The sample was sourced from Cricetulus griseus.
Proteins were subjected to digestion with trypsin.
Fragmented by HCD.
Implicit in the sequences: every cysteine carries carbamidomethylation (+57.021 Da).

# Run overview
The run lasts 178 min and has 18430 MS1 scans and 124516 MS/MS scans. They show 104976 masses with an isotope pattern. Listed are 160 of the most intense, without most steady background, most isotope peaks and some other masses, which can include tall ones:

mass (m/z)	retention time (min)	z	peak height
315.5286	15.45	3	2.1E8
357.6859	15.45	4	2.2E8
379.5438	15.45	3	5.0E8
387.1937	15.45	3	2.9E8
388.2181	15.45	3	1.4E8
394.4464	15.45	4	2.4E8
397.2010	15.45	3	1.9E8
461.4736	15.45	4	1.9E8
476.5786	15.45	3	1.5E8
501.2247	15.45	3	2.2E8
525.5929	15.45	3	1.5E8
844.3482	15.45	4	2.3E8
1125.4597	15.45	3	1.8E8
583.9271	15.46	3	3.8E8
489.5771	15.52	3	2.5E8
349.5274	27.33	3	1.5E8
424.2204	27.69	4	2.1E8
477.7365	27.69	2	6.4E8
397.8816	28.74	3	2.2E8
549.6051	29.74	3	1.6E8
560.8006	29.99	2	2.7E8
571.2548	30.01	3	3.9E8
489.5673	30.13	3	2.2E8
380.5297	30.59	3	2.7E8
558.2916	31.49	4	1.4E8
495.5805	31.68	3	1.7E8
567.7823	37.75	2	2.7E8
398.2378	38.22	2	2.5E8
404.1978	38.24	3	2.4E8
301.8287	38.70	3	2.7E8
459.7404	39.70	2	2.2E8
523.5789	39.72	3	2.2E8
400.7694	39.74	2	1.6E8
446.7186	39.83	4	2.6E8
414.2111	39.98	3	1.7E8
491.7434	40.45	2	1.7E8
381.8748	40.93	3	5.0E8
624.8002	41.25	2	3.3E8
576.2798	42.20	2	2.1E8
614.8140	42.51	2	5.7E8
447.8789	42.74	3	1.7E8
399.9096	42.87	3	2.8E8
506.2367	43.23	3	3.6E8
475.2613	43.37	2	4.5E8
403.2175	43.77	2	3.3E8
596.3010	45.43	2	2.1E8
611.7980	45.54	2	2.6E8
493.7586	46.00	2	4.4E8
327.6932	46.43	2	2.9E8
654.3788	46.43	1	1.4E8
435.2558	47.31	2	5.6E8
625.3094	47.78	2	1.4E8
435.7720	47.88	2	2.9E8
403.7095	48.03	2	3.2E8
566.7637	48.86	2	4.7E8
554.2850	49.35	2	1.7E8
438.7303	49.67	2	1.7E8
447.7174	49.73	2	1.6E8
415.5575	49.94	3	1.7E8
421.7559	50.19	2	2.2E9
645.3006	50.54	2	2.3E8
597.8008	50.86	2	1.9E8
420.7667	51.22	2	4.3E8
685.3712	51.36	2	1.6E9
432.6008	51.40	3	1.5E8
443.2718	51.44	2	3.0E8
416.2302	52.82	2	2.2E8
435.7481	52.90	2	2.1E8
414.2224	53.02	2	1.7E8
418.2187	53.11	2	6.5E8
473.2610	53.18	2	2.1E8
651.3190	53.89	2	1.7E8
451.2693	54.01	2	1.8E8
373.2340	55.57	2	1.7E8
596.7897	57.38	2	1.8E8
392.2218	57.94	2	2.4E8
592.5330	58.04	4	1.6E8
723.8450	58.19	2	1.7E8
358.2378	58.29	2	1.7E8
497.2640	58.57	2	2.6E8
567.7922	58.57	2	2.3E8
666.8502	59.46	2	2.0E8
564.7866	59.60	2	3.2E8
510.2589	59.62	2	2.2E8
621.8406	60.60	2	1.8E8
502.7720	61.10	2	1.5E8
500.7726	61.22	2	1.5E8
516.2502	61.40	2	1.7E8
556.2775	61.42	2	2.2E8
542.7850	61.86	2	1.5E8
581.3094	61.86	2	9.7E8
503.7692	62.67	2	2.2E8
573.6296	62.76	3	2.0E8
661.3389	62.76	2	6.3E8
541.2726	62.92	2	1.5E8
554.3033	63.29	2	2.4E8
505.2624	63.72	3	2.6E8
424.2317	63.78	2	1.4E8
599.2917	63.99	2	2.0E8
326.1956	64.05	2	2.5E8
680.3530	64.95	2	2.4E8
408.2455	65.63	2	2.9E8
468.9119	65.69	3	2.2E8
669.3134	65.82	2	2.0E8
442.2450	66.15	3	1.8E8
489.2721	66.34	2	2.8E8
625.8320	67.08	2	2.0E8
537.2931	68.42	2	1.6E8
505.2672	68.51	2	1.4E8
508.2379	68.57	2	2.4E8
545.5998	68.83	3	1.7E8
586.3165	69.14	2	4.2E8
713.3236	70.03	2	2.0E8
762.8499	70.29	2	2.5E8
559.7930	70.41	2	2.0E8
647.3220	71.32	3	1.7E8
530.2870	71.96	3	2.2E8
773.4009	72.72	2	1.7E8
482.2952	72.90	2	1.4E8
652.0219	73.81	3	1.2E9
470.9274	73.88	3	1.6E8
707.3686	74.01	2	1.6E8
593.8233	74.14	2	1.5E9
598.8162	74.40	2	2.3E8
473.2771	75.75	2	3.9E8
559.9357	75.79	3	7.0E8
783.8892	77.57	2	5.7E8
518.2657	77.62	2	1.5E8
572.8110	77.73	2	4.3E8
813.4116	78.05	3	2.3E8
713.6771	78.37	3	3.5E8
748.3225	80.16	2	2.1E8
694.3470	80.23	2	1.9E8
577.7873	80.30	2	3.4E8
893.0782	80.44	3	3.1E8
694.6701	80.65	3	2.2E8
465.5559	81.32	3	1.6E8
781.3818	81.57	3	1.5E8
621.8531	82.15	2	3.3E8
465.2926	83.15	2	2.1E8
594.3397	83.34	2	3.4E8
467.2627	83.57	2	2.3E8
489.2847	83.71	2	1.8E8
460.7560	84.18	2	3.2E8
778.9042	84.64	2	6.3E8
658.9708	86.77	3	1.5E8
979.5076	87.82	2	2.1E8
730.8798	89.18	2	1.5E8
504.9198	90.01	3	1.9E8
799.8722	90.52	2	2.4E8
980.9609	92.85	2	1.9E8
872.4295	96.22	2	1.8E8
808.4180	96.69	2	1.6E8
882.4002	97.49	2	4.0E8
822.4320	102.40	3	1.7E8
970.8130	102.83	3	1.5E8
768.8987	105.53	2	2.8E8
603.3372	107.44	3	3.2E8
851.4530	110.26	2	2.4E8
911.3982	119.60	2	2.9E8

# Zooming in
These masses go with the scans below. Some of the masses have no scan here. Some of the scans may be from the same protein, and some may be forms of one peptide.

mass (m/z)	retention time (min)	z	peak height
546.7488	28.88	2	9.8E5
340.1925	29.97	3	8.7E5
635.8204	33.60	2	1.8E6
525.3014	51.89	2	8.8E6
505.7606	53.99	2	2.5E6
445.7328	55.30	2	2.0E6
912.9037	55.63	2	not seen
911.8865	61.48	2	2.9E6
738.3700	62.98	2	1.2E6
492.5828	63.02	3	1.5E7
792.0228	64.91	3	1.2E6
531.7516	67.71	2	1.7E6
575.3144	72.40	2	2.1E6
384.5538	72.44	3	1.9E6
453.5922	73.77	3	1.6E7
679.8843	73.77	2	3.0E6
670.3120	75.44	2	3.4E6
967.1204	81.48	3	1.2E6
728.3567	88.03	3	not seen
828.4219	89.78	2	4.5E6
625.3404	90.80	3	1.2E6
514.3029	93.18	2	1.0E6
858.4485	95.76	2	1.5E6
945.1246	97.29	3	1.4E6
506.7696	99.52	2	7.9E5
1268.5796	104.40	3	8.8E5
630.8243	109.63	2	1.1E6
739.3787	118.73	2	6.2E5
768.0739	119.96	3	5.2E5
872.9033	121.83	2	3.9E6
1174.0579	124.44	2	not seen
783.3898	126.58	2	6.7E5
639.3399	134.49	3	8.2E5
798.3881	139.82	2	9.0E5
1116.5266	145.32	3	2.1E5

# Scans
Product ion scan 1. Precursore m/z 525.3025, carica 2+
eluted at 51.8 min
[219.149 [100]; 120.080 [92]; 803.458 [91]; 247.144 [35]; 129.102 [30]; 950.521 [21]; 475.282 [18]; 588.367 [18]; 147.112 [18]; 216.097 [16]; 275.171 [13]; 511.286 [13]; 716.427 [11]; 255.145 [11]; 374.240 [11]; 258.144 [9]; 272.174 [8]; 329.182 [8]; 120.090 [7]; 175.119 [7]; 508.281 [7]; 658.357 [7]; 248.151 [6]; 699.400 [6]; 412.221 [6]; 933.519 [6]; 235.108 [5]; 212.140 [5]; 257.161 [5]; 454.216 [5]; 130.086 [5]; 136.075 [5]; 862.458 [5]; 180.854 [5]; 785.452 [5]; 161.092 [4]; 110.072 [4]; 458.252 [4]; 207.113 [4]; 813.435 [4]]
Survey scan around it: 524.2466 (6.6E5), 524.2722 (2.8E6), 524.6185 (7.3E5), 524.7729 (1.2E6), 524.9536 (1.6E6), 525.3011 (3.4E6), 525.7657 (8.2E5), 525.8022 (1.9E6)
Explained peaks:
ion	m/z
y1 +K	147.112
y2 +Q	275.171
y3 +V	374.240
y4 +T	475.282
y5 +I	588.367
y6 +Q	716.427
y7 +S	803.458
y8 +F	950.521
b2 +VF	247.144
y1-H2O	129.102
y1-NH3	130.086
y2-H2O	257.161
y2-NH3	258.144
y4-NH3	458.252
y6-NH3	699.400
y7-H2O	785.452
b6-H2O	658.357
a2	219.149
int FS-CO	207.113
int SQ	216.097
int FS	235.108
int SQI	329.182
immonium F	120.080
Proposed sequence: VFSQITVQK
Certainty: 0.99

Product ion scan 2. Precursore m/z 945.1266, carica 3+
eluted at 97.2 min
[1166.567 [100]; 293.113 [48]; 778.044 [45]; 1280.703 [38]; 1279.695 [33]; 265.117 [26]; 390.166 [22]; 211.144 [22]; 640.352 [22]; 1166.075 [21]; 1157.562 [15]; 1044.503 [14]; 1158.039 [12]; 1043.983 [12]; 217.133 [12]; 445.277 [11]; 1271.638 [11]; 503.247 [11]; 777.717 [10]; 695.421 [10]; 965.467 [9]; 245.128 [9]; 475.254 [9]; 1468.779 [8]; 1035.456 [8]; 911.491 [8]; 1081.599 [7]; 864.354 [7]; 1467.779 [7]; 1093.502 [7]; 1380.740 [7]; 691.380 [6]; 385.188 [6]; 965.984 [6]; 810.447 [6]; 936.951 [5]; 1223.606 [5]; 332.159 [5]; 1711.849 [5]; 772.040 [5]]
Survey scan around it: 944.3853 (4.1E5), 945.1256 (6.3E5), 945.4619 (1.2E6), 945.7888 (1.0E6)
Explained peaks:
ion	m/z
y4	445.277
y6 +HI	695.421
y7 +D	810.447
y8 +T	911.491
y10 +GI	1081.599
y12 +PT	1279.695
y12++	640.352
y13 +T	1380.740
y14 +S	1467.779
y22++	1166.075
b2 +YE	293.113
b3 +P	390.166
b4 +I	503.247
y22-NH3++	1157.562
a2	265.117
a4	475.254
int PI	211.144
int PF-CO	217.133
int PF	245.128
int PFS	332.159
y12 M+1	1280.703
y14 M+1	1468.779
Proposed sequence: YEPIPFSASMNESTPTGITDHIAQVK
Certainty: 0.90

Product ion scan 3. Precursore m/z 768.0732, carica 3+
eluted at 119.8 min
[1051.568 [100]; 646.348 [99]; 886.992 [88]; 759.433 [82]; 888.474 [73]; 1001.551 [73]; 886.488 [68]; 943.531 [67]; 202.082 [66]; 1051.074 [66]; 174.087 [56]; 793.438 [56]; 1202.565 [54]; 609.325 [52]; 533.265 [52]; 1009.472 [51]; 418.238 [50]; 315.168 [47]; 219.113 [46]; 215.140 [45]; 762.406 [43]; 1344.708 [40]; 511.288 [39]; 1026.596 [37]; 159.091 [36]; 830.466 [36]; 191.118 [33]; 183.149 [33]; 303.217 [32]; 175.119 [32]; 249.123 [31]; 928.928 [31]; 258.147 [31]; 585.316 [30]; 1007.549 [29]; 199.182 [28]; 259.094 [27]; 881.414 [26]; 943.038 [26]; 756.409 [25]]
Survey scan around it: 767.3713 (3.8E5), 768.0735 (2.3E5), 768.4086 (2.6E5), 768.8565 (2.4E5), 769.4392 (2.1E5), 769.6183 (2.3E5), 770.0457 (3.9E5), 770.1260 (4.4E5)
Explained peaks:
ion	m/z
y2 +RK	303.217
y3 +D	418.238
y4 +D	533.265
y5 +L	646.348
y6 +I	759.433
y7 +E	888.474
y8 +L	1001.551
y11 +DEV	1344.708
y13++ +LK	793.438
y15++ +SV	886.488
y16++ +L	943.038
y17++ +E	1007.549
y18++ +S	1051.074
b2 +NS	202.082
y5-NH3++	315.168
a2	174.087
p-NH3+++	762.406
y15++ M+1	886.992
y18++ M+1	1051.568
Proposed sequence: NSSELSVLKDEVLEILDDRK
Certainty: 0.99

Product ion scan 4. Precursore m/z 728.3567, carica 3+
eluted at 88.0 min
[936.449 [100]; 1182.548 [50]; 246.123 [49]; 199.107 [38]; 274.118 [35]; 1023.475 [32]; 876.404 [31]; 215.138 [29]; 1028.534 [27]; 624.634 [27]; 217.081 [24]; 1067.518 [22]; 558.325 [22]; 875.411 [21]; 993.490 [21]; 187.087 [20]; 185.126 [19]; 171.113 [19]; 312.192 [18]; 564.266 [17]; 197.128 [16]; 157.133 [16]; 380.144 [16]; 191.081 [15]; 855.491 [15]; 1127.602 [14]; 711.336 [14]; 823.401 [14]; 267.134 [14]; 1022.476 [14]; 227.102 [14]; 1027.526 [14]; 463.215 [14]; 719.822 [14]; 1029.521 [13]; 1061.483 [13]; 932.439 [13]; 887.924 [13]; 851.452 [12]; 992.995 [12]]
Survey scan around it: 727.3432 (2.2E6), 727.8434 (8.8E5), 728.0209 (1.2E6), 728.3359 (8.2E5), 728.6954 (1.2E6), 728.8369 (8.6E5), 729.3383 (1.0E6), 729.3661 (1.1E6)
Explained peaks:
ion	m/z
y8	932.439
y9 +E	1061.483
y14++	823.401
y15++ +E	887.924
y16++ +P	936.449
y16+++	624.634
y17++ +L	992.995
b2 +TP	199.107
b3 +L	312.192
a2	171.113
y17++ M+1	993.490
Proposed sequence: TPLPEIDLDKELQQDSGER
Certainty: 0.90

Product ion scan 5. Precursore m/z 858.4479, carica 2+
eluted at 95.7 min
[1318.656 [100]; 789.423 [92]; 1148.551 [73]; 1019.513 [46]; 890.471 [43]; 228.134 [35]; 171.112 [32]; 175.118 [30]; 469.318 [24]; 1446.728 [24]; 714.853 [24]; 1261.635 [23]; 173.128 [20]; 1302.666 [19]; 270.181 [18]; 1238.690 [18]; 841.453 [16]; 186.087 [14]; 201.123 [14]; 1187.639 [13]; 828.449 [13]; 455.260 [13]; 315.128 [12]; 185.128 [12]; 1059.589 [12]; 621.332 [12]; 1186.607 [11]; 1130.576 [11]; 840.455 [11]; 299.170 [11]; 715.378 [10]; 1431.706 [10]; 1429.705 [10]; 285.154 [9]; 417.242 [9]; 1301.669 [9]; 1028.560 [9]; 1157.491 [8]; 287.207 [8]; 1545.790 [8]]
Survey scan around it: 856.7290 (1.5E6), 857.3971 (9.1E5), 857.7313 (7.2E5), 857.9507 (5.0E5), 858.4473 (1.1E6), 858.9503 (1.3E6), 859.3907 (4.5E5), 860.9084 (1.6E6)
Explained peaks:
ion	m/z
y1 +R	175.118
y3 +LE	417.242
y5 +GF	621.332
y7 +PA	789.423
y8 +T	890.471
y9 +E	1019.513
y10 +E	1148.551
y11 +L	1261.635
y12 +G	1318.656
y13 +Q	1446.728
y14 +V	1545.790
b2 +AV	171.112
b3 +V	270.181
b5 +QG	455.260
y13-NH3	1429.705
y13-H2O++	714.853
int QG	186.087
int VQ	228.134
int VQG	285.154
int QGL	299.170
Proposed sequence: AVVQGLEETPAGFLER
Certainty: 0.99

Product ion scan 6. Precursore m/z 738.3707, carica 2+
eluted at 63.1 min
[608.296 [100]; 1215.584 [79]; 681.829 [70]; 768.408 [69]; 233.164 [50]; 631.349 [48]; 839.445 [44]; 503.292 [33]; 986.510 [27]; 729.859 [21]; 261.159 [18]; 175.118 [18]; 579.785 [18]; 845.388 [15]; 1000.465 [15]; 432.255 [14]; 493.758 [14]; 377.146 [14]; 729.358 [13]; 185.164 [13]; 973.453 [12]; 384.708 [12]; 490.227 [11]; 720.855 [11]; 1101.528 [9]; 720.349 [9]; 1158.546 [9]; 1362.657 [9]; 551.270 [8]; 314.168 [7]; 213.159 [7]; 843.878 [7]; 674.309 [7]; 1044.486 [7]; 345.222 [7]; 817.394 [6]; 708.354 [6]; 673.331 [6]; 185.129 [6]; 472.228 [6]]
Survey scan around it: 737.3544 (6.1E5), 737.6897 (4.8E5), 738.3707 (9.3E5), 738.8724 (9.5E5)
Explained peaks:
ion	m/z
y1 +R	175.118
y3 +VA	345.222
y4 +S	432.255
y5 +A	503.292
y6 +Q	631.349
y7 +H	768.408
y7++	384.708
y8 +A	839.445
y9 +F	986.510
y9++	493.758
y10 +D	1101.528
y10++	551.270
y11++ +G	579.785
y12 +G	1215.584
y12++	608.296
y13 +F	1362.657
y13++	681.829
b2 +LF	261.159
b5 +GGD	490.227
b8 +FAH	845.388
b9 +Q	973.453
b10 +A	1044.486
a2	233.164
a8	817.394
p-H2O++	729.358
p-NH3++	729.859
int FGGD	377.146
Proposed sequence: LFGGDFAHQASVAR
Certainty: 0.99

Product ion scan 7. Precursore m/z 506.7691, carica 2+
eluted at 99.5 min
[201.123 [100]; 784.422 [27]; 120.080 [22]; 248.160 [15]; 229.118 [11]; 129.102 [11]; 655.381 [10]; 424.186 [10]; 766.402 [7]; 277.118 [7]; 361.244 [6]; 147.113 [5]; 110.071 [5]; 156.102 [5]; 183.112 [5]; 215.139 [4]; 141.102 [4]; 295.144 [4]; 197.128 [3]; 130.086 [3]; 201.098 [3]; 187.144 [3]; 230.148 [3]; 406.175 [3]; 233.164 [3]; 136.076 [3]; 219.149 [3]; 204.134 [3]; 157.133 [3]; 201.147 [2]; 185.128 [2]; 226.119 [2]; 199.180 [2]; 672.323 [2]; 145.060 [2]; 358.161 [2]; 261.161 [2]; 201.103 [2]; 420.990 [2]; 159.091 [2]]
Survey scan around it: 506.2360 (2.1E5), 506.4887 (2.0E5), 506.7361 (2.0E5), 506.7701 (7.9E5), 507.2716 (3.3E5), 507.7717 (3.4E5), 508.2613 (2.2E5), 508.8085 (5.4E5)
Explained peaks:
ion	m/z
y1 +K	147.113
y2 +T	248.160
y3 +I	361.244
y5 +FF	655.381
y6 +E	784.422
b2 +DI	229.118
b3 +E	358.161
y1-H2O	129.102
y1-NH3	130.086
y2-H2O	230.148
a2	201.123
int IT-CO	187.144
int IT-H2O	197.128
int IT	215.139
int FI-CO	233.164
int FI	261.161
int EF	277.118
int FF	295.144
int EFF-H2O	406.175
int EFF	424.186
immonium F	120.080
Proposed sequence: DIEFFITK
Certainty: 0.98

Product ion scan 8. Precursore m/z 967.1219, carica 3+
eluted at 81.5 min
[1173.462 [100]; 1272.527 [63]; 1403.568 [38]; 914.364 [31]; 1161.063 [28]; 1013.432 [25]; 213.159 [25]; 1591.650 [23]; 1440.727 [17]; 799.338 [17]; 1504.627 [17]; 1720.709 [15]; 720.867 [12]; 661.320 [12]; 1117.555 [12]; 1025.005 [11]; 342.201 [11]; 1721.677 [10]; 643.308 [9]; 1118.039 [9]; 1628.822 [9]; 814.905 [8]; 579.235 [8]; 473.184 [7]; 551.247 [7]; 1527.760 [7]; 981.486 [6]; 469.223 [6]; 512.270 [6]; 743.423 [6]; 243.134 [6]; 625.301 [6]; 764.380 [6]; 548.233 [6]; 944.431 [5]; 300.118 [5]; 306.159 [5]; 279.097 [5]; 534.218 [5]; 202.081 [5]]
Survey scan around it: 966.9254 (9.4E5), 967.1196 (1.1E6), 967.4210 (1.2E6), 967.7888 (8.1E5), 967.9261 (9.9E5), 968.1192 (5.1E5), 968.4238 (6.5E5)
Explained peaks:
ion	m/z
y13	1440.727
y13++	720.867
y14 +S	1527.760
y14++	764.380
y15 +T	1628.822
y15++	814.905
y18++ +SFV	981.486
y19++ +S	1025.005
y21++ +GQ	1117.555
y22++ +S	1161.063
b2 +YD	279.097
b5 +SNV	579.235
a5	551.247
Proposed sequence: YDSNVSGQSSFVTSPAADDIDKETLPR
Certainty: 0.90
Another precursor seems to contribute: VLESTMVCVDNSEYMR/2 at m/z 966.92, with b2 213.159, y2 306.159, b3 342.201, y3 469.223, b6 661.320, y6 799.338, y7 914.364, y8 1013.432, y9 1173.462, y10 1272.527, y11 1403.568, y13 1591.650

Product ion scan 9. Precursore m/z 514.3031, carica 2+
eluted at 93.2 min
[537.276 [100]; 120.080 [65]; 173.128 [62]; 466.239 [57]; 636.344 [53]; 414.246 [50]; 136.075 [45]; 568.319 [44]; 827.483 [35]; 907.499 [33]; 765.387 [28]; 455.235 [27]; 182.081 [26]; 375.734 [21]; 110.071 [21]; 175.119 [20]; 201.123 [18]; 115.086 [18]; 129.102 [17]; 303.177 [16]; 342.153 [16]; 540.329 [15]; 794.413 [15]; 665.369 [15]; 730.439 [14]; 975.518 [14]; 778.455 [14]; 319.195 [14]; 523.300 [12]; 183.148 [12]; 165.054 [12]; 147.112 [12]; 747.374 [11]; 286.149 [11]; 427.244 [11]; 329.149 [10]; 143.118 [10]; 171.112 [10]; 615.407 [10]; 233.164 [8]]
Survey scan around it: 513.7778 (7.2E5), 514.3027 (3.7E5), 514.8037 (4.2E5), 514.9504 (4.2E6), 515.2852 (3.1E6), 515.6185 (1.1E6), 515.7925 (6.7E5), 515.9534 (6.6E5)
Explained peaks:
ion	m/z
y1 +K	147.112
y5	615.407
y6 +D	730.439
y7 +P	827.483
y7++	414.246
b2 +SL	201.123
y1-H2O	129.102
a2	173.128
Proposed sequence: SLPDLEILK
Certainty: 0.99
Another precursor seems to contribute: LGFHLPLEVAYQR/3 at m/z 514.95, with b2 171.112, y1 175.119, y2 303.177, b4 455.235, y3 466.239, y4 537.276, b5 568.319, y5 636.344, y6 765.387, b7 778.455, b8 907.499, y8 975.518

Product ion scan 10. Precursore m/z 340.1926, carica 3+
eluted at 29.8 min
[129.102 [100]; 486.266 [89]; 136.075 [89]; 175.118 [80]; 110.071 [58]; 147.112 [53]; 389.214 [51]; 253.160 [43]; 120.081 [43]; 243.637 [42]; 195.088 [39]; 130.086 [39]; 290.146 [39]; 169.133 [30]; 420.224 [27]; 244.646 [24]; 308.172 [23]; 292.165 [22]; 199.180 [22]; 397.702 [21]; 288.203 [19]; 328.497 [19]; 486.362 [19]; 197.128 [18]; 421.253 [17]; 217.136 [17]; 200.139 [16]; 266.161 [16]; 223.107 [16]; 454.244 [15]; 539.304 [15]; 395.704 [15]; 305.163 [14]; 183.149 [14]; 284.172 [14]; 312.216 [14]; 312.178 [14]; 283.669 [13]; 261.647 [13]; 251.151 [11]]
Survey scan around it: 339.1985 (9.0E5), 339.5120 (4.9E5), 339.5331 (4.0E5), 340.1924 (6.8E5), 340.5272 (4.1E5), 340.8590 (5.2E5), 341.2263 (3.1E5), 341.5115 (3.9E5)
Explained peaks:
ion	m/z
y1 +R	175.118
y2 +D	290.146
y3 +V	389.214
y4 +P	486.266
y4++	243.637
b2 +YK	292.165
b3 +Q	420.224
immonium Y	136.075
Proposed sequence: YKQLPVDR
Certainty: 0.99

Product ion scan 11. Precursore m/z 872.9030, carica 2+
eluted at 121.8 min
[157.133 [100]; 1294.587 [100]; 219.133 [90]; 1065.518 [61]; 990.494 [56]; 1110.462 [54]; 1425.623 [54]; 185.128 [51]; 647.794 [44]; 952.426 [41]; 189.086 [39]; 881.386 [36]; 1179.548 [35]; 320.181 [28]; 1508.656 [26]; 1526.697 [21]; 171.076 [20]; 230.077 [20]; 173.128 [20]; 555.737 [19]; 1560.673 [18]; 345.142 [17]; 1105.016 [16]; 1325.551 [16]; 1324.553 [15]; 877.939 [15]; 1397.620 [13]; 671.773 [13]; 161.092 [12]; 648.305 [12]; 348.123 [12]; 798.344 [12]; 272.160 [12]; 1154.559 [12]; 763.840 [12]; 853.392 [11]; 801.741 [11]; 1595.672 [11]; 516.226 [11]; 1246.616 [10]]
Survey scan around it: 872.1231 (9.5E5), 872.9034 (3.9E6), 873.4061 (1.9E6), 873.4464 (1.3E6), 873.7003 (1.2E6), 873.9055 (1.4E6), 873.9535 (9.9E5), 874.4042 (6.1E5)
Explained peaks:
ion	m/z
y2 +SI	219.133
y3 +T	320.181
y14	1560.673
b2 +AI	185.128
b3 +S	272.160
b5 +DE	516.226
b8 +LDH	881.386
b9 +A	952.426
b10 +L	1065.518
b11 +N	1179.548
b12 +D	1294.587
b12++	647.794
b13 +M	1425.623
b14 +T	1526.697
b14++	763.840
b14-H2O	1508.656
b15-H2O	1595.672
b15-H2O++	798.344
a2	157.133
int TS-CO	161.092
int TS-H2O	171.076
int TS	189.086
int ND	230.077
int DMT	348.123
Proposed sequence: AISDELDHALNDMTSI
Certainty: 0.99

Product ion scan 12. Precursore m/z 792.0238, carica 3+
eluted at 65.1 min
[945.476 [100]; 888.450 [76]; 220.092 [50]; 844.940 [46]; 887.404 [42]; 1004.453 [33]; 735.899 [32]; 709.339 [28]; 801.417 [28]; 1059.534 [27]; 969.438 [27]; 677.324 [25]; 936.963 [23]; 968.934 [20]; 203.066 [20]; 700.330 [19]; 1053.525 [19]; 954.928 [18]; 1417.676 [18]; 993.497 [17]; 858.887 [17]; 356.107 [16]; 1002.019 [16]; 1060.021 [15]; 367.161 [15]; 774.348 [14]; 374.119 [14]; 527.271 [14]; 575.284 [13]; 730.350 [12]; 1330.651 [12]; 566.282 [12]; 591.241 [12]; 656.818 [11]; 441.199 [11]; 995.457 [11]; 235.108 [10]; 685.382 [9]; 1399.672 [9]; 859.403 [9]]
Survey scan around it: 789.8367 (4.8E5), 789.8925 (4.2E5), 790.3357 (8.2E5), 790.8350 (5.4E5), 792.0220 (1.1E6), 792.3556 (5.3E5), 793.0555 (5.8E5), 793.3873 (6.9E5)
Explained peaks:
ion	m/z
y2 +SN	220.092
y3 +F	367.161
b9	993.497
b12 +SSY	1330.651
b13 +S	1417.676
b13++	709.339
b16++ +PSD	858.887
b17++ +G	887.404
b18++ +Y	968.934
b19++ +A	1004.453
y2-NH3	203.066
b5-NH3	566.282
b11-H2O++	575.284
b12-H2O++	656.818
b13-H2O	1399.672
b13-H2O++	700.330
b19-H2O++	995.457
int PSDGYA	591.241
b18++ M+1	969.438
Proposed sequence: RLPSEHSSVSSYSPSDGYAFSN
Certainty: 0.90

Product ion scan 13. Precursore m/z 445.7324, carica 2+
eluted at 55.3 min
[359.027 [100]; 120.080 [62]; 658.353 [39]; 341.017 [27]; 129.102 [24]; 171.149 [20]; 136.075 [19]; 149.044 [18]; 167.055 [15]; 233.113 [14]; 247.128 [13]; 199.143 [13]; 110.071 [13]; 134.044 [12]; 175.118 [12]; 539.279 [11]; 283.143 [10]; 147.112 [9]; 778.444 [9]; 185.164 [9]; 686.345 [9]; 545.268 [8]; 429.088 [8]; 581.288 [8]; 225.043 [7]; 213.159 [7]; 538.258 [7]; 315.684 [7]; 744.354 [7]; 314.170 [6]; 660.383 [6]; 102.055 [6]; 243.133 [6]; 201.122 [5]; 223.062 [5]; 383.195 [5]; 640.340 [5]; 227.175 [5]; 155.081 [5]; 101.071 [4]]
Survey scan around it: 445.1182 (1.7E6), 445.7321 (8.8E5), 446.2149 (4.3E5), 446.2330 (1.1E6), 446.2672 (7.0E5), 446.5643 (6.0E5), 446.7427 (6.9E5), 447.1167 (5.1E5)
Explained peaks:
ion	m/z
y1 +D	134.044
y2 +V	233.113
b5	545.268
b6 +L	658.353
b6-H2O	640.340
int DPGL	383.195
immonium F	120.080
Proposed sequence: FKDPGLVD
Certainty: 0.50

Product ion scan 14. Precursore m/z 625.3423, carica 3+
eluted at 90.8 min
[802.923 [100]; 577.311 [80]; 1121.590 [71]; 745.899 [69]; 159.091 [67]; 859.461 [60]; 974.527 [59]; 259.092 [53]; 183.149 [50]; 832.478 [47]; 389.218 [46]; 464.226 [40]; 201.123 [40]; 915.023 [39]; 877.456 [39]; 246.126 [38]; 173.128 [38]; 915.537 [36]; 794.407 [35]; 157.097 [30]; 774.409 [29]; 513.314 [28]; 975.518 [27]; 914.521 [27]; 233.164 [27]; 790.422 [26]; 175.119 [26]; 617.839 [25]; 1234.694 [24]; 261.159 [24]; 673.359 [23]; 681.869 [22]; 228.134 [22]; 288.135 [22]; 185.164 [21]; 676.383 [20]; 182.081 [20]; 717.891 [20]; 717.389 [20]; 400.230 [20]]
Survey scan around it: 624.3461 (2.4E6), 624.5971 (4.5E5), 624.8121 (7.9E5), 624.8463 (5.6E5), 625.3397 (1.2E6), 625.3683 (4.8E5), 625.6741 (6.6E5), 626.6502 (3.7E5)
Explained peaks:
ion	m/z
y1 +R	175.119
y6	774.409
y8 +SL	974.527
y9 +F	1121.590
y10++ +L	617.839
y11++ +Q	681.869
y12++ +A	717.389
y13++ +G	745.899
y14++ +N	802.923
y15++ +L	859.461
b2 +GV	157.097
y11-NH3++	673.359
y14-NH3++	794.407
int QLF	389.218
y12++ M+1	717.891
Proposed sequence: GVLNGAQLFSLNKDELR
Certainty: 0.99

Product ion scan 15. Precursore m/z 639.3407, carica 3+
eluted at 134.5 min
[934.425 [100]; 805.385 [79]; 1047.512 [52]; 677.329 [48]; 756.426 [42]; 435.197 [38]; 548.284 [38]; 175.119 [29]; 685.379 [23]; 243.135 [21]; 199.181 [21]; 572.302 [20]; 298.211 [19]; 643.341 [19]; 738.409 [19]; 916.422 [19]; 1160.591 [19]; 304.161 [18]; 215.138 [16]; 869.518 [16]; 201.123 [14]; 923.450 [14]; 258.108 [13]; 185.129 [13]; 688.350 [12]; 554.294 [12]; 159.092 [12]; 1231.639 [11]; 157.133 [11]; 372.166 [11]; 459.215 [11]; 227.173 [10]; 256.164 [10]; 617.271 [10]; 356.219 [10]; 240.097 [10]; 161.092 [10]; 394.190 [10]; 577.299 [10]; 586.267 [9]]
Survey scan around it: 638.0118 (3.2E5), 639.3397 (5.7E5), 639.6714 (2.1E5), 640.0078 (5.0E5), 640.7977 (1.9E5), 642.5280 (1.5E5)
Explained peaks:
ion	m/z
y1 +R	175.119
y2 +E	304.161
y3 +M	435.197
y4 +L	548.284
y5 +E	677.329
y6 +Q	805.385
y7 +E	934.425
y8 +L	1047.512
y9 +L	1160.591
y10 +A	1231.639
b5	459.215
b6 +L	572.302
b7 +L	685.379
b8 +A	756.426
b9 +L	869.518
y6-H2O++	394.190
y7-H2O	916.422
b6-H2O	554.294
b8-H2O	738.409
a2	161.092
int AL-CO	157.133
int AL	185.129
int LL-CO	199.181
int LE-CO	215.138
int LL	227.173
int EQ-H2O	240.097
int LE	243.135
int AAL	256.164
int EQ	258.108
int ALL	298.211
int LLE	356.219
Proposed sequence: TSQAALLALLEQELMER
Certainty: 0.99

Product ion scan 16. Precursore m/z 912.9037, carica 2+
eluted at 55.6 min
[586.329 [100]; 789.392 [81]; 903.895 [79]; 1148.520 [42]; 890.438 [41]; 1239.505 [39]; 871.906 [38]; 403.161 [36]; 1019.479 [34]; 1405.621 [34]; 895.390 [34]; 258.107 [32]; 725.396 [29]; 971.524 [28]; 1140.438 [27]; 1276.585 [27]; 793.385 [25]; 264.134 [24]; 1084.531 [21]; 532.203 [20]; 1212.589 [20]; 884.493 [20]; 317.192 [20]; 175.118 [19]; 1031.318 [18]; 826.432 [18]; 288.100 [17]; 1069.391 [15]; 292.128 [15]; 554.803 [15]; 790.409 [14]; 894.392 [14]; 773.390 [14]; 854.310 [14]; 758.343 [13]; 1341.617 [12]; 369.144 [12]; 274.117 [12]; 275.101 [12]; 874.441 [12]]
Explained peaks:
ion	m/z
y1 +R	175.118
y3 +AA	317.192
y7	789.392
y8 +T	890.438
y9 +E	1019.479
y10 +E	1148.520
y11 +Q	1276.585
y12 +E	1405.621
b2 +QY	292.128
y7-CH4SO	725.396
y12-CH4SO	1341.617
y13-H2O++	758.343
b2-H2O	274.117
b2-NH3	275.101
b3-NH3	403.161
b4-NH3	532.203
a2	264.134
p-H2O++	903.895
int QE	258.107
Proposed sequence: QYQEQEETPEM[Oxidation]VAAR
Certainty: 0.98

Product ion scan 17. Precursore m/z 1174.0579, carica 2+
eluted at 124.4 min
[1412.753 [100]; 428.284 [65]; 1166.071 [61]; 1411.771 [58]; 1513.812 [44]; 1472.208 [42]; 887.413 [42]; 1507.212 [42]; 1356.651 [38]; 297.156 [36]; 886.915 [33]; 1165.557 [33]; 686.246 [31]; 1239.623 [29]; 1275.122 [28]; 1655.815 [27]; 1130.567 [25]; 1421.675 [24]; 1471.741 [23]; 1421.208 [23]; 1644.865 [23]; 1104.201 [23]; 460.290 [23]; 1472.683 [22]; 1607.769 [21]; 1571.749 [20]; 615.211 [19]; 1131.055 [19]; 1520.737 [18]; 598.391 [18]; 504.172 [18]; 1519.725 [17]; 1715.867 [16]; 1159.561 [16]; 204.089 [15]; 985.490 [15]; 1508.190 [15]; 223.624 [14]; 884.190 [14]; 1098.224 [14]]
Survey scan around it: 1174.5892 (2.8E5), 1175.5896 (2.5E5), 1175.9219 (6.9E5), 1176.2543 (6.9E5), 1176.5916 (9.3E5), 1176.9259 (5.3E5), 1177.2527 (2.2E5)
Explained peaks:
ion	m/z
y4	428.284
y6 +GL	598.391
y14	1412.753
y15 +T	1513.812
y16 +M	1644.865
y17 +A	1715.867
b4	504.172
b5-NH3	615.211
b6-NH3	686.246
p-NH3++	1165.557
Proposed sequence: QDMEQAMTPSEMAN[Deamidated]ALGLPALK
Certainty: 0.70
Other possibilities: QDMEQAMTPSEMANALGLPALK isolated at M+1 - 0.05
A deamidated peptide is hard to tell from a heavier isotope of the unmodified one.

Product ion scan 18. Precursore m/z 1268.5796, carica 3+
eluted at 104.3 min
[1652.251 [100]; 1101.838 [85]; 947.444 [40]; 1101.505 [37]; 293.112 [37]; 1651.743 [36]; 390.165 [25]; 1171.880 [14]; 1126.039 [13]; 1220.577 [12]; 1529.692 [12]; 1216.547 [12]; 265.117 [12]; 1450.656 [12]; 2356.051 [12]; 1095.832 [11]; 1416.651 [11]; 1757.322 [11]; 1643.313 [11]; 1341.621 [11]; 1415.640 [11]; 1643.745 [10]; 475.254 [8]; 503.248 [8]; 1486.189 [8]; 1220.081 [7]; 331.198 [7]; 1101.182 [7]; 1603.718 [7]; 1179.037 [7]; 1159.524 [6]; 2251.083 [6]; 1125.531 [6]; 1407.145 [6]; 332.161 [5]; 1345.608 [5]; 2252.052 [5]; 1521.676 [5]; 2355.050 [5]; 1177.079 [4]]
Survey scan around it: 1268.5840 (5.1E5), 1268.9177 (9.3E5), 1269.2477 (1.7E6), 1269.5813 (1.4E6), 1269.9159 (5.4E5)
Explained peaks:
ion	m/z
y3 +SPK	331.198
y8	947.444
y10 +PD	1159.524
y11 +G	1216.547
y13 +AQ	1415.640
y21++	1125.531
b2 +YE	293.112
b3 +P	390.165
b4 +I	503.248
a2	265.117
a4	475.254
int PFS	332.161
y21++ M+1	1126.039
y13 M+1	1416.651
Proposed sequence: YEPIPFSASMNESTPTGITDHIAQGPDPNFEESPK
Certainty: 0.90

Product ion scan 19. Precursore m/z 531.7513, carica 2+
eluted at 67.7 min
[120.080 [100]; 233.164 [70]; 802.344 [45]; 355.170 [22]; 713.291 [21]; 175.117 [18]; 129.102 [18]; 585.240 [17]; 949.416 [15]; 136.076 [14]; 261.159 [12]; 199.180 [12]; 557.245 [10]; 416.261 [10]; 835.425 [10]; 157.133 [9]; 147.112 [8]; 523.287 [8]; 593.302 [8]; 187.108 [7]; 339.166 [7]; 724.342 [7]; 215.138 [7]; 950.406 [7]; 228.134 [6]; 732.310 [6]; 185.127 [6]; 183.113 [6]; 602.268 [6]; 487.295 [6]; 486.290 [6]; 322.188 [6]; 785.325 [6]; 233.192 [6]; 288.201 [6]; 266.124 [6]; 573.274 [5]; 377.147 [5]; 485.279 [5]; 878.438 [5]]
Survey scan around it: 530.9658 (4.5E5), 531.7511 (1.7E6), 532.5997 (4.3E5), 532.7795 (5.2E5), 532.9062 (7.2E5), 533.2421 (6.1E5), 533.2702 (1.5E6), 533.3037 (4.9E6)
Compared with scan 6, this peptide measures about 413.24 Da lighter. Recurring here: that scan's b2. Moved by the same mass: that scan's y7 to 355.170 (y3 here), y9 to 573.274 (y5 here), y12 to 802.344 (y8 here), y13 to 949.416 (y9 here).
Explained peaks:
ion	m/z
y3 +HQA	355.170
y5 +FA	573.274
y8 +GGD	802.344
y9 +F	949.416
b2 +LF	261.159
y8-NH3	785.325
a2	233.164
int HQ	266.124
int FGGD	377.147
immonium F	120.080
Proposed sequence: LFGGDFAHQA
Certainty: 0.70

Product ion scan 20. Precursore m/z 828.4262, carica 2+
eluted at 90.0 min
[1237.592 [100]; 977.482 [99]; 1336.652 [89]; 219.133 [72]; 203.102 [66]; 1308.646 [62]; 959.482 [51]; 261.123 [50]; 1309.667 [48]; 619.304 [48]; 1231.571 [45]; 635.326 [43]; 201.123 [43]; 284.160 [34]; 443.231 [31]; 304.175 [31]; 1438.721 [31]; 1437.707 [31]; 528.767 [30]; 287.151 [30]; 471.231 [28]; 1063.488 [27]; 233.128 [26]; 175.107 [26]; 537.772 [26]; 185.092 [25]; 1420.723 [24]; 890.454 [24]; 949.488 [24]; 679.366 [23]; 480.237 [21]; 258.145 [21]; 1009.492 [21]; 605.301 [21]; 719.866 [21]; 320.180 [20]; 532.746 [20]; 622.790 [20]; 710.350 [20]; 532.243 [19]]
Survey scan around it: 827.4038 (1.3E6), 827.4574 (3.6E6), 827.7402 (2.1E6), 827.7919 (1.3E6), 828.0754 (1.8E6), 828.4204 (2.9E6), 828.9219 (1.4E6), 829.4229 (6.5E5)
Explained peaks:
ion	m/z
y2 +TV	219.133
y3 +T	320.180
y6 +PYV	679.366
b2 +FR	304.175
b5 +PSF	635.326
b8 +PAS	890.454
b9 +S	977.482
b10++ +P	537.772
b11 +Y	1237.592
b11++	619.304
b12 +V	1336.652
b13 +T	1437.707
y2-H2O	201.123
b2-NH3	287.151
b4-NH3	471.231
b9-H2O	959.482
b9-H2O++	480.237
b10-H2O++	528.767
b13-H2O++	710.350
a9	949.488
int TT-CO	175.107
int PS	185.092
int TT	203.102
int PY-CO	233.128
int PY	261.123
b13 M+1	1438.721
Proposed sequence: FRPSFPASSPYVTTV
Certainty: 0.99

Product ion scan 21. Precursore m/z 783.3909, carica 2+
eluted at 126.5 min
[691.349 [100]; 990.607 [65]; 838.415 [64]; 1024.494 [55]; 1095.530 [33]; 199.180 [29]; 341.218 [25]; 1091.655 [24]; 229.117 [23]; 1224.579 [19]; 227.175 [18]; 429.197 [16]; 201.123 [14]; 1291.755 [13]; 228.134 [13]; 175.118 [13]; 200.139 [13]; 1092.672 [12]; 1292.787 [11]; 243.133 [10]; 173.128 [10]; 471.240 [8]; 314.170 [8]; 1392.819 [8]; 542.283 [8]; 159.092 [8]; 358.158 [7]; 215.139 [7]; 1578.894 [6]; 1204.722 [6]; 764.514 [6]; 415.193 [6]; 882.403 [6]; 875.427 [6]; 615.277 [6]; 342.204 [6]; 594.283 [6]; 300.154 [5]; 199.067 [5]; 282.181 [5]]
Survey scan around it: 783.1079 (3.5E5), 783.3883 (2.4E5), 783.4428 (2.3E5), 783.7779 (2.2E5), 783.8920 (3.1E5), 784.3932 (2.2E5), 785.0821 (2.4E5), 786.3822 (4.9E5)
Explained peaks:
ion	m/z
y1 +R	175.118
y7	691.349
y8 +F	838.415
y9 +W	1024.494
y10 +A	1095.530
y11 +E	1224.579
b2 +LD	229.117
b3 +L	342.204
b4 +E	471.240
b5 +A	542.283
b7 +WF	875.427
a2	201.123
int LE-CO	215.139
int LE	243.133
int LEA	314.170
int DLE	358.158
int DLEA	429.197
immonium W	159.092
Proposed sequence: LDLEAWFPGSGAFR
Certainty: 0.99
Another precursor seems to contribute: LINLSEVDATSLTPELLLHIR/3 at m/z 783.11, with b2 227.175, b3 341.218, y6 764.514, y8 990.607, y9 1091.655, y12 1392.819

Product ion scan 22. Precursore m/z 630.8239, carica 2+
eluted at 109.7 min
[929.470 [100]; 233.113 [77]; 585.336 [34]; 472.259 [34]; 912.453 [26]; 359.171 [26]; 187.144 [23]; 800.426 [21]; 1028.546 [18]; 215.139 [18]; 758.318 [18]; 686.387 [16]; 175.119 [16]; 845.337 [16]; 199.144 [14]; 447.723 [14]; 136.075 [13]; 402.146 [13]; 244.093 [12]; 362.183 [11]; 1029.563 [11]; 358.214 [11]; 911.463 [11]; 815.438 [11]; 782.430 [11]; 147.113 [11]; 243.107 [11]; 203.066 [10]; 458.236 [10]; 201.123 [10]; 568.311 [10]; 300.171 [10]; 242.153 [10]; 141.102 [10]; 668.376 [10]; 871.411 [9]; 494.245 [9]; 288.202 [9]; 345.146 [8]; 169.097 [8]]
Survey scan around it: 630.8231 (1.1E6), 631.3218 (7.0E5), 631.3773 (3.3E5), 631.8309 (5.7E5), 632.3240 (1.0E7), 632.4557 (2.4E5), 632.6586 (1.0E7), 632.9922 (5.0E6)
Explained peaks:
ion	m/z
y2 +VD	233.113
b3 +NPF	359.171
b4 +L	472.259
b5 +I	585.336
b6 +T	686.387
b7 +N	800.426
b8 +E	929.470
b9 +V	1028.546
b5-NH3	568.311
b6-H2O	668.376
b8-H2O	911.463
b8-NH3	912.453
int IT-CO	187.144
int VV	199.144
int IT	215.139
int NE	244.093
int PFL	358.214
Proposed sequence: NPFLITNEVVD
Certainty: 0.98

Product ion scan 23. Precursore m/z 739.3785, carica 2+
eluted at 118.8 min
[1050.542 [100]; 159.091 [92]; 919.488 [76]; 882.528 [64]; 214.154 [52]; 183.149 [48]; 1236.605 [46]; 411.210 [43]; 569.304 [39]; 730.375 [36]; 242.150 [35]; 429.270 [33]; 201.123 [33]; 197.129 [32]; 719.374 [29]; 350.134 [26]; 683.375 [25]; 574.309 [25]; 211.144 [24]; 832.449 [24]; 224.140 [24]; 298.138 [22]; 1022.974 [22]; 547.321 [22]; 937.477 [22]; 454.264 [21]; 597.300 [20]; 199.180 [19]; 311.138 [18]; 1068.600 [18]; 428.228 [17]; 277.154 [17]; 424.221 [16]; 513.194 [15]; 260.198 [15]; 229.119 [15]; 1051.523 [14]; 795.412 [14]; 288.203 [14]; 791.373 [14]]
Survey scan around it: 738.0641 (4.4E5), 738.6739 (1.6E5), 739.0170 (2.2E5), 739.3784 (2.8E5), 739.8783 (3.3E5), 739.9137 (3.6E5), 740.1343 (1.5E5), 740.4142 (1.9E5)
Explained peaks:
ion	m/z
y2 +LK	260.198
y4 +TW	547.321
y6 +GD	719.374
y7 +L	832.449
y8 +S	919.488
y9 +M	1050.542
y10 +W	1236.605
b2 +QL	242.150
b3 +W	428.228
b2-H2O	224.140
b3-NH3	411.210
a2	214.154
p-H2O++	730.375
int SL	201.123
immonium W	159.091
Proposed sequence: QLWMSLGDTWLK
Certainty: 0.99

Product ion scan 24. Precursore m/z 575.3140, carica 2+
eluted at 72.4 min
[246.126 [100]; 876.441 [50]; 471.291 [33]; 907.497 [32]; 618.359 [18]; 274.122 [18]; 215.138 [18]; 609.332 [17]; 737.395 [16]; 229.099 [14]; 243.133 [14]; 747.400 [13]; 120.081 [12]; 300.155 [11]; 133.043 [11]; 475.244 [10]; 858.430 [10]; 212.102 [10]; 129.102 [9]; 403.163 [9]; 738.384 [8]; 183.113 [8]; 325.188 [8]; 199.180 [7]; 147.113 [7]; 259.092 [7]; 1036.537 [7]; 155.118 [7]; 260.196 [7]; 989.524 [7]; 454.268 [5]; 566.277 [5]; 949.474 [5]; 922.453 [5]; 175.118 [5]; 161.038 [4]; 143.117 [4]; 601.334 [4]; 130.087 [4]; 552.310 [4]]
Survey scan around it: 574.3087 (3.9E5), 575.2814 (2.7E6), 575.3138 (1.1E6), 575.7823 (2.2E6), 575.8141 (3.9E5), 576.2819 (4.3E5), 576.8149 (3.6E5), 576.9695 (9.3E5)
Explained peaks:
ion	m/z
y1 +R	175.118
y4 +YTL	552.310
y5 +G	609.332
y6 +Q	737.395
y8 +GL	907.497
y9 +E	1036.537
b2 +LE	243.133
b3 +G	300.155
a2	215.138
Proposed sequence: LEGLQGYTLR
Certainty: 0.99
Another precursor seems to contribute: CLEEFPNLK/2 at m/z 575.28, with y1 147.113, y2 260.196, b2 274.122, b3 403.163, y4 471.291, y5 618.359, y6 747.400, y7 876.441, y8 989.524

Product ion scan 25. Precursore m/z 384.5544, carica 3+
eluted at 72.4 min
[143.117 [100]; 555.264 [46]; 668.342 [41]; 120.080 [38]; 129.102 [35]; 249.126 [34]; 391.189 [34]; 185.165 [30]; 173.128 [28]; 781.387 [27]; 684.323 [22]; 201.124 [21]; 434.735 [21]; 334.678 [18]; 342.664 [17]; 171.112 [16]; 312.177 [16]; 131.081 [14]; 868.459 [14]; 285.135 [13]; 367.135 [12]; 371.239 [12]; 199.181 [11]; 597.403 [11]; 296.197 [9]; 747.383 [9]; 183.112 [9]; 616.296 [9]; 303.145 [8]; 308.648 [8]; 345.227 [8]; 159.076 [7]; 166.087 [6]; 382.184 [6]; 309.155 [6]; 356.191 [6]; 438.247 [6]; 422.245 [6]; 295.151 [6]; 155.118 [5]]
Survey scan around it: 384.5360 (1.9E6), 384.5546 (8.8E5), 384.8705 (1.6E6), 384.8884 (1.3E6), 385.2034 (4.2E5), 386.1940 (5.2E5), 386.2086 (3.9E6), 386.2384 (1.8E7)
Explained peaks:
ion	m/z
y2 +HR	312.177
y4 +NE	555.264
y5 +I	668.342
y5++	334.678
y7 +SL	868.459
y7++	434.735
b2 +GI	171.112
b6	597.403
y2-NH3	295.151
a2	143.117
Proposed sequence: GILSLINEHR
Certainty: 0.99

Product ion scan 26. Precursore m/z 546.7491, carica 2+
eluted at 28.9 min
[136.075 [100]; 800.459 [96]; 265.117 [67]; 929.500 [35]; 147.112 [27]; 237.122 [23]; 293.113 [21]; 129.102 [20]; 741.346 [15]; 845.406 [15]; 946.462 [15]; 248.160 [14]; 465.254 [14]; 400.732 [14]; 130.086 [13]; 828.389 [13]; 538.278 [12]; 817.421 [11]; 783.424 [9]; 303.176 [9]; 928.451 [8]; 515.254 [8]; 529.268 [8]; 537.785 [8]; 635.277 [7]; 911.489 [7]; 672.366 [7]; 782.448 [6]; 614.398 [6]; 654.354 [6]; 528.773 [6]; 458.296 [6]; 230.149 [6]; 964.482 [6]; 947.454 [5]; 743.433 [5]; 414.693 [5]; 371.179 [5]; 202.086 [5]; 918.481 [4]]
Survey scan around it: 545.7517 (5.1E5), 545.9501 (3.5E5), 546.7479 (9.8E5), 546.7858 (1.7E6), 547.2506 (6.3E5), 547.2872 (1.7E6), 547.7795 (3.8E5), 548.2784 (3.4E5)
Explained peaks:
ion	m/z
y2 +QR	303.176
y4 +PD	515.254
y6 +PE	741.346
y6++	371.179
y7 +S	828.389
y7++	414.693
b2 +TY	265.117
a2	237.122
immonium Y	136.075
Proposed sequence: TYSPEPDQR
Certainty: 0.95

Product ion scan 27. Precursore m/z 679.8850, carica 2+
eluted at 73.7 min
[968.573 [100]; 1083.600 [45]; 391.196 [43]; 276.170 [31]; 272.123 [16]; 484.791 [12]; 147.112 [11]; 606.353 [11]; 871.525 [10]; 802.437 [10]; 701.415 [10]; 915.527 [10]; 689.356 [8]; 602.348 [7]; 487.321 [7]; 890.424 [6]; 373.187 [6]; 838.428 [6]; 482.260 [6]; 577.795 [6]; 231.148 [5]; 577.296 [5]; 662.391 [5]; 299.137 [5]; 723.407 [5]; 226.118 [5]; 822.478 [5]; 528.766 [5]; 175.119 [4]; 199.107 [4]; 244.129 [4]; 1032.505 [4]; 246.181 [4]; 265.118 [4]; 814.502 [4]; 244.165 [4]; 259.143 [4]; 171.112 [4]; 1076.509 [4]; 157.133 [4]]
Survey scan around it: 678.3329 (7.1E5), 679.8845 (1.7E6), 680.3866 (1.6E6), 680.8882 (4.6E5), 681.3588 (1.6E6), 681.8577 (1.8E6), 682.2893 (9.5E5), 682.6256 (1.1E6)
Explained peaks:
ion	m/z
y1 +K	147.112
y2 +V	246.181
y4 +QL	487.321
y5 +D	602.348
y6 +V	701.415
y7 +L	814.502
y8 +G	871.525
y9 +P	968.573
y9++	484.791
y10 +D	1083.600
y11++ +K	606.353
b2 +FK	276.170
b3 +D	391.196
b2-NH3	259.143
b3-H2O	373.187
int GL	171.112
int KD	244.129
int PGLVD	482.260
Proposed sequence: FKDPGLVDQLVK
Certainty: 0.99

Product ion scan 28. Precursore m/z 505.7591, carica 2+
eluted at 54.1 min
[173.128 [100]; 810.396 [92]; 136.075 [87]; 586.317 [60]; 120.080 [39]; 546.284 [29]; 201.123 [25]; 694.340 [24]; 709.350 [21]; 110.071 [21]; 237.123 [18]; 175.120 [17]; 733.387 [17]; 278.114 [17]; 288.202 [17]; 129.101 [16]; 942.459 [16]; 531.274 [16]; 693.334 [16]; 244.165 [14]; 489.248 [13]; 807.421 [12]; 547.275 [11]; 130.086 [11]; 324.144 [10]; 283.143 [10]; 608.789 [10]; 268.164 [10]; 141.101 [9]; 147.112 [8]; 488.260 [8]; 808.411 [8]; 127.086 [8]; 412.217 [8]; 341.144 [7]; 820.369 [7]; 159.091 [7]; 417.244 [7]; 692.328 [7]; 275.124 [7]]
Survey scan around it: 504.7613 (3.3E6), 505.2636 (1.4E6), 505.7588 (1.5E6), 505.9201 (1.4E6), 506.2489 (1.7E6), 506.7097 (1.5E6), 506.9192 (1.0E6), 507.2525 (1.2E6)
Explained peaks:
ion	m/z
y1 +R	175.120
y2 +L	288.202
y3 +E	417.244
y4 +E	546.284
y5 +Y	709.350
y6 +T	810.396
b2 +SI	201.123
y5-NH3	692.328
a2	173.128
immonium Y	136.075
Proposed sequence: SITYEELR
Certainty: 0.99

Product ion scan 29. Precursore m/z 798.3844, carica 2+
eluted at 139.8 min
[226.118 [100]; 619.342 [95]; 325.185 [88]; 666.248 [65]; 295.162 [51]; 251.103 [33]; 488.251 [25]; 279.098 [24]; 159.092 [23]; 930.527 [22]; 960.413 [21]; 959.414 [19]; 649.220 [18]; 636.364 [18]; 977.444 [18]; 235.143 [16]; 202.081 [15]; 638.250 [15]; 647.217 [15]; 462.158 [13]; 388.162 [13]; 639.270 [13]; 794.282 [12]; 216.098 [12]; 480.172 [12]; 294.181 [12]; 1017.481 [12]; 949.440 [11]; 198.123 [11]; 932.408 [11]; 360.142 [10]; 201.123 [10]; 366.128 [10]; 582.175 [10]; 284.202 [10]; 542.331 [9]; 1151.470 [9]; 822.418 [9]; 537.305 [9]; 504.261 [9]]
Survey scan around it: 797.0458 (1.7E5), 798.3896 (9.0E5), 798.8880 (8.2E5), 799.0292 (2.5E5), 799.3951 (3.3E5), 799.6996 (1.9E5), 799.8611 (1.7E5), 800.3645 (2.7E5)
Explained peaks:
ion	m/z
y2 +YL	295.162
y5 +PQV	619.342
y8 +PTI	930.527
b2 +DY	279.098
b3 +S	366.128
b4 +N	480.172
b5 +W	666.248
b8 +PTI	977.444
b4-H2O	462.158
b5-NH3	649.220
b8-H2O	959.414
b8-NH3	960.413
a2	251.103
a5	638.250
a8	949.440
int PQ-CO	198.123
int SN	202.081
int PQ	226.118
int PQV	325.185
int SNW	388.162
int PQVY	488.251
int PTIPQ	537.305
immonium W	159.092
Proposed sequence: DYSNWPTIPQVYL
Certainty: 0.99

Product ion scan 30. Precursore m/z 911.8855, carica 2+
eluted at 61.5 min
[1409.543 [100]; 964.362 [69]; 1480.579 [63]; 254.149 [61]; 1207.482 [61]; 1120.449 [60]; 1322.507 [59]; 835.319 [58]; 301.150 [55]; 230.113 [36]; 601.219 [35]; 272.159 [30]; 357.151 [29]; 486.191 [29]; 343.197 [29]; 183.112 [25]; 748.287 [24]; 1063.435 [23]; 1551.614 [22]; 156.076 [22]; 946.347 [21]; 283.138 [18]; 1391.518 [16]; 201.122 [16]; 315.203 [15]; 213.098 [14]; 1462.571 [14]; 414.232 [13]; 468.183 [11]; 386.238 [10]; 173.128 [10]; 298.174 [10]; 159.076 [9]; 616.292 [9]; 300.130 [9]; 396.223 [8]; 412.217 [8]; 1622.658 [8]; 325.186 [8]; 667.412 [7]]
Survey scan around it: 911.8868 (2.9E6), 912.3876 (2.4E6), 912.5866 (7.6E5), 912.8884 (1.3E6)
Explained peaks:
ion	m/z
y1 +H	156.076
y2 +G	213.098
y3 +S	300.130
y4 +G	357.151
y5 +E	486.191
y6 +D	601.219
y7 +F	748.287
y8 +S	835.319
y9 +E	964.362
y10 +V	1063.435
y11 +G	1120.449
y12 +S	1207.482
y13 +D	1322.507
y14 +S	1409.543
y15 +A	1480.579
y16 +A	1551.614
y17 +A	1622.658
b2 +IS	201.122
b3 +A	272.159
b4 +A	343.197
b5 +A	414.232
b7 +SD	616.292
y5-H2O	468.183
y9-H2O	946.347
y14-H2O	1391.518
y15-H2O	1462.571
b2-H2O	183.112
b3-H2O	254.149
b4-H2O	325.186
b5-H2O	396.223
a2	173.128
a4	315.203
a5	386.238
int SA	159.076
int SAA	230.113
int SAAA	301.150
Proposed sequence: ISAAASDSGVESFDEGSGH
Certainty: 0.99

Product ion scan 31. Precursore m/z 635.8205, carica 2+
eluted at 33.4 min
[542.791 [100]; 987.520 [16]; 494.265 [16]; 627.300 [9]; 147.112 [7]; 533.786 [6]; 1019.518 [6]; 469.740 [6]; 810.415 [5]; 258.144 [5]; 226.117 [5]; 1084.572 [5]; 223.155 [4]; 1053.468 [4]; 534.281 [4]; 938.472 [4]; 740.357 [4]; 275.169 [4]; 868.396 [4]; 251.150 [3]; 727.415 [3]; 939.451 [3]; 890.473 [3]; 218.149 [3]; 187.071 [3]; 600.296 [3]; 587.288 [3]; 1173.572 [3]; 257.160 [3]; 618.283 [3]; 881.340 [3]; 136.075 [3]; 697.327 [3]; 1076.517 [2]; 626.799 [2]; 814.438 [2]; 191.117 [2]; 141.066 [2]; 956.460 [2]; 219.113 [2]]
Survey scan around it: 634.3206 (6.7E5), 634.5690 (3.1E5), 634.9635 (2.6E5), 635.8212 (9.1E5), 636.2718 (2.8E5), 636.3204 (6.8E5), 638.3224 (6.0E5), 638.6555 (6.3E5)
Explained peaks:
ion	m/z
y1 +K	147.112
y2 +Q	275.169
y6	727.415
y7 +Y	890.473
y8 +P	987.520
y8++	494.265
y9 +P	1084.572
y9++	542.791
y10++ +D	600.296
b2 +AD	187.071
y2-H2O	257.160
y2-NH3	258.144
y9-H2O++	533.786
y9-NH3++	534.281
p-NH3++	627.300
int PPYTHT	697.327
immonium Y	136.075
Proposed sequence: ADPPYTHTIQK
Certainty: 0.99

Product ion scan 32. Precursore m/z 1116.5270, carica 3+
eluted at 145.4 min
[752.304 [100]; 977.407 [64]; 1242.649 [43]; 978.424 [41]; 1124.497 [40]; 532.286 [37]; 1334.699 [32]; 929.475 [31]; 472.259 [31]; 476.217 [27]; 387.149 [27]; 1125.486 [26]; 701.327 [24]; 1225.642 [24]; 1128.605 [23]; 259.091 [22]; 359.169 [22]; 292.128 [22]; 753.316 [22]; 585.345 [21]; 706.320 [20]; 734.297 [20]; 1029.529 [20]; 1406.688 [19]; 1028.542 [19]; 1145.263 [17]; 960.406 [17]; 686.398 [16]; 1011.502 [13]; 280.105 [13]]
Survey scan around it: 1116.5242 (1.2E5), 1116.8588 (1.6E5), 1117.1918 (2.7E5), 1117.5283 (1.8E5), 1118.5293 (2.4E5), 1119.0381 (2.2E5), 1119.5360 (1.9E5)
Relative to scan 22, this peptide measures about 2086.93 Da heavier. Shared peaks include scan 22's b3, b4, b5, b6, b8 and b9.
Explained peaks:
ion	m/z
y6	752.304
y8 +PQ	977.407
y9 +F	1124.497
b3 +NPF	359.169
b4 +L	472.259
b5 +I	585.345
b6 +T	686.398
b8 +NE	929.475
b9 +V	1028.542
b11 +VD	1242.649
y2-H2O	259.091
y3-H2O	387.149
y6-H2O	734.297
y8-NH3	960.406
b9-NH3	1011.502
int YQ	292.128
int QPSY	476.217
int PQPSYQ	701.327
Proposed sequence: NPFLITNEVVDYISGGGFSNVFPQPSYQEE
Certainty: 0.90

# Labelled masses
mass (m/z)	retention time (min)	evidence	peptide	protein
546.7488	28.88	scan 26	TYSPEPDQR	Tpp1
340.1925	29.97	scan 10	YKQLPVDR	Epidermal growth factor receptor kinase substrate 8 (A0A061I028)
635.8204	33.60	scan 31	ADPPYTHTIQK	Epidermal growth factor receptor kinase substrate 8 (A0A061I028)
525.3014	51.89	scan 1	VFSQITVQK	Epidermal growth factor receptor kinase substrate 8 (A0A061I028)
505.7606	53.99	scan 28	SITYEELR	Ociad1
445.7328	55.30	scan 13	FKDPGLVD (uncertain)	SARS1, if the peptide is right
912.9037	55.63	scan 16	QYQEQEETPEM[Oxidation]VAAR	Epidermal growth factor receptor kinase substrate 8 (A0A061I028)
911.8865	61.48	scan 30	ISAAASDSGVESFDEGSGH	Epidermal growth factor receptor kinase substrate 8 (A0A061I028)
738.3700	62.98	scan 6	LFGGDFAHQASVAR	Tpp1
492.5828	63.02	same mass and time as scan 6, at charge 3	LFGGDFAHQASVAR	Tpp1
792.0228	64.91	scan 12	RLPSEHSSVSSYSPSDGYAFSN	Epidermal growth factor receptor kinase substrate 8 (A0A061I028)
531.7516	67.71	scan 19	LFGGDFAHQA (uncertain)	Tpp1, if the peptide is right
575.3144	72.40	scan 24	LEGLQGYTLR	LOW QUALITY PROTEIN: uncharacterized protein LOC113836537 isoform X2 (A0A9J7K2Z1)
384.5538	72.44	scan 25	GILSLINEHR	Tpp1
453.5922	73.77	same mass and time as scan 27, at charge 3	FKDPGLVDQLVK	SARS1
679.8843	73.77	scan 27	FKDPGLVDQLVK	SARS1
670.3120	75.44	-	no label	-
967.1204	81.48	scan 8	YDSNVSGQSSFVTSPAADDIDKETLPR	Ociad1
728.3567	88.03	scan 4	TPLPEIDLDKELQQDSGER	Serine/threonine-protein phosphatase 4 regulatory subunit 1 (A0A8C2LFM3)
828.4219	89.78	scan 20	FRPSFPASSPYVTTV	Tpp1
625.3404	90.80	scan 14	GVLNGAQLFSLNKDELR	Epidermal growth factor receptor kinase substrate 8 (A0A061I028)
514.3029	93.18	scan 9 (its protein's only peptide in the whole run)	SLPDLEILK	Fbxo4 (rests on one peptide)
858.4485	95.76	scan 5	AVVQGLEETPAGFLER	LOW QUALITY PROTEIN: uncharacterized protein LOC113836537 isoform X2 (A0A9J7K2Z1)
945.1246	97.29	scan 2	YEPIPFSASMNESTPTGITDHIAQVK	a variant or close relative of Ociad1
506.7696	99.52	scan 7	DIEFFITK	Epidermal growth factor receptor kinase substrate 8 (A0A061I028)
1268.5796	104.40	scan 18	YEPIPFSASMNESTPTGITDHIAQGPDPNFEESPK	Ociad1
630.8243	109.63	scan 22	NPFLITNEVVD	Tpp1
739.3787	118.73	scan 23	QLWMSLGDTWLK	Epidermal growth factor receptor kinase substrate 8 (A0A061I028)
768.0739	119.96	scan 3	NSSELSVLKDEVLEILDDRK	Epidermal growth factor receptor kinase substrate 8 (A0A061I028)
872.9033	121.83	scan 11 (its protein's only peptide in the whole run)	AISDELDHALNDMTSI	Tpm3 (rests on one peptide)
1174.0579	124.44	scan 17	QDMEQAMTPSEMAN[Deamidated]ALGLPALK (uncertain)	Arl1, if the peptide is right
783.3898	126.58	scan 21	LDLEAWFPGSGAFR	SARS1
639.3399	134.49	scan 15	TSQAALLALLEQELMER	Serine/threonine-protein phosphatase 4 regulatory subunit 1 (A0A8C2LFM3)
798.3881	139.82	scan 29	DYSNWPTIPQVYL	Glutaredoxin-related protein 5, mitochondrial (A0A8C2LCL4)
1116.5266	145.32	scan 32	NPFLITNEVVDYISGGGFSNVFPQPSYQEE	Tpp1

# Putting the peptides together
- Scans 1, 3, 7, 10, 12, 14, 16, 23, 30 and 31: 10 peptides of Epidermal growth factor receptor kinase substrate 8 (H671_8g19417, A0A061I028). These scans cover residues 253-267, 281-288, 406-417, 476-497, 547-566, 599-609, 676-683, 749-765, 774-782 and 805-823 of its 823 residues.
- Scans 2, 8, 18 and 28: 4 peptides of OCIA domain-containing protein 1 (Ociad1, G3IEB4) or of its close relatives.
- Scans 4 and 15: 2 peptides of Serine/threonine-protein phosphatase 4 regulatory subunit 1 (A0A8C2LFM3). These scans cover residues 133-149 and 439-457 of its 928 residues.
- Scans 5 and 24: 2 peptides of LOW QUALITY PROTEIN: uncharacterized protein LOC113836537 isoform X2 (LOC113836537, A0A9J7K2Z1). These scans cover residues 366-381 and 422-431 of its 1442 residues.
- Scans 6, 20, 22, 25, 26 and 32: 6 peptides of Tripeptidyl-peptidase 1 (Tpp1, A0A9J7JBR7). These scans cover residues 29-37, 255-268, 383-397, 404-433 and 492-501 of its 572 residues. Scan 19 may belong here too.
- Scans 21 and 27: 2 peptides of Serine--tRNA ligase, cytoplasmic (SARS1, P26636). These scans cover residues 27-38 and 377-390 of its 512 residues. Scan 13 may belong here too.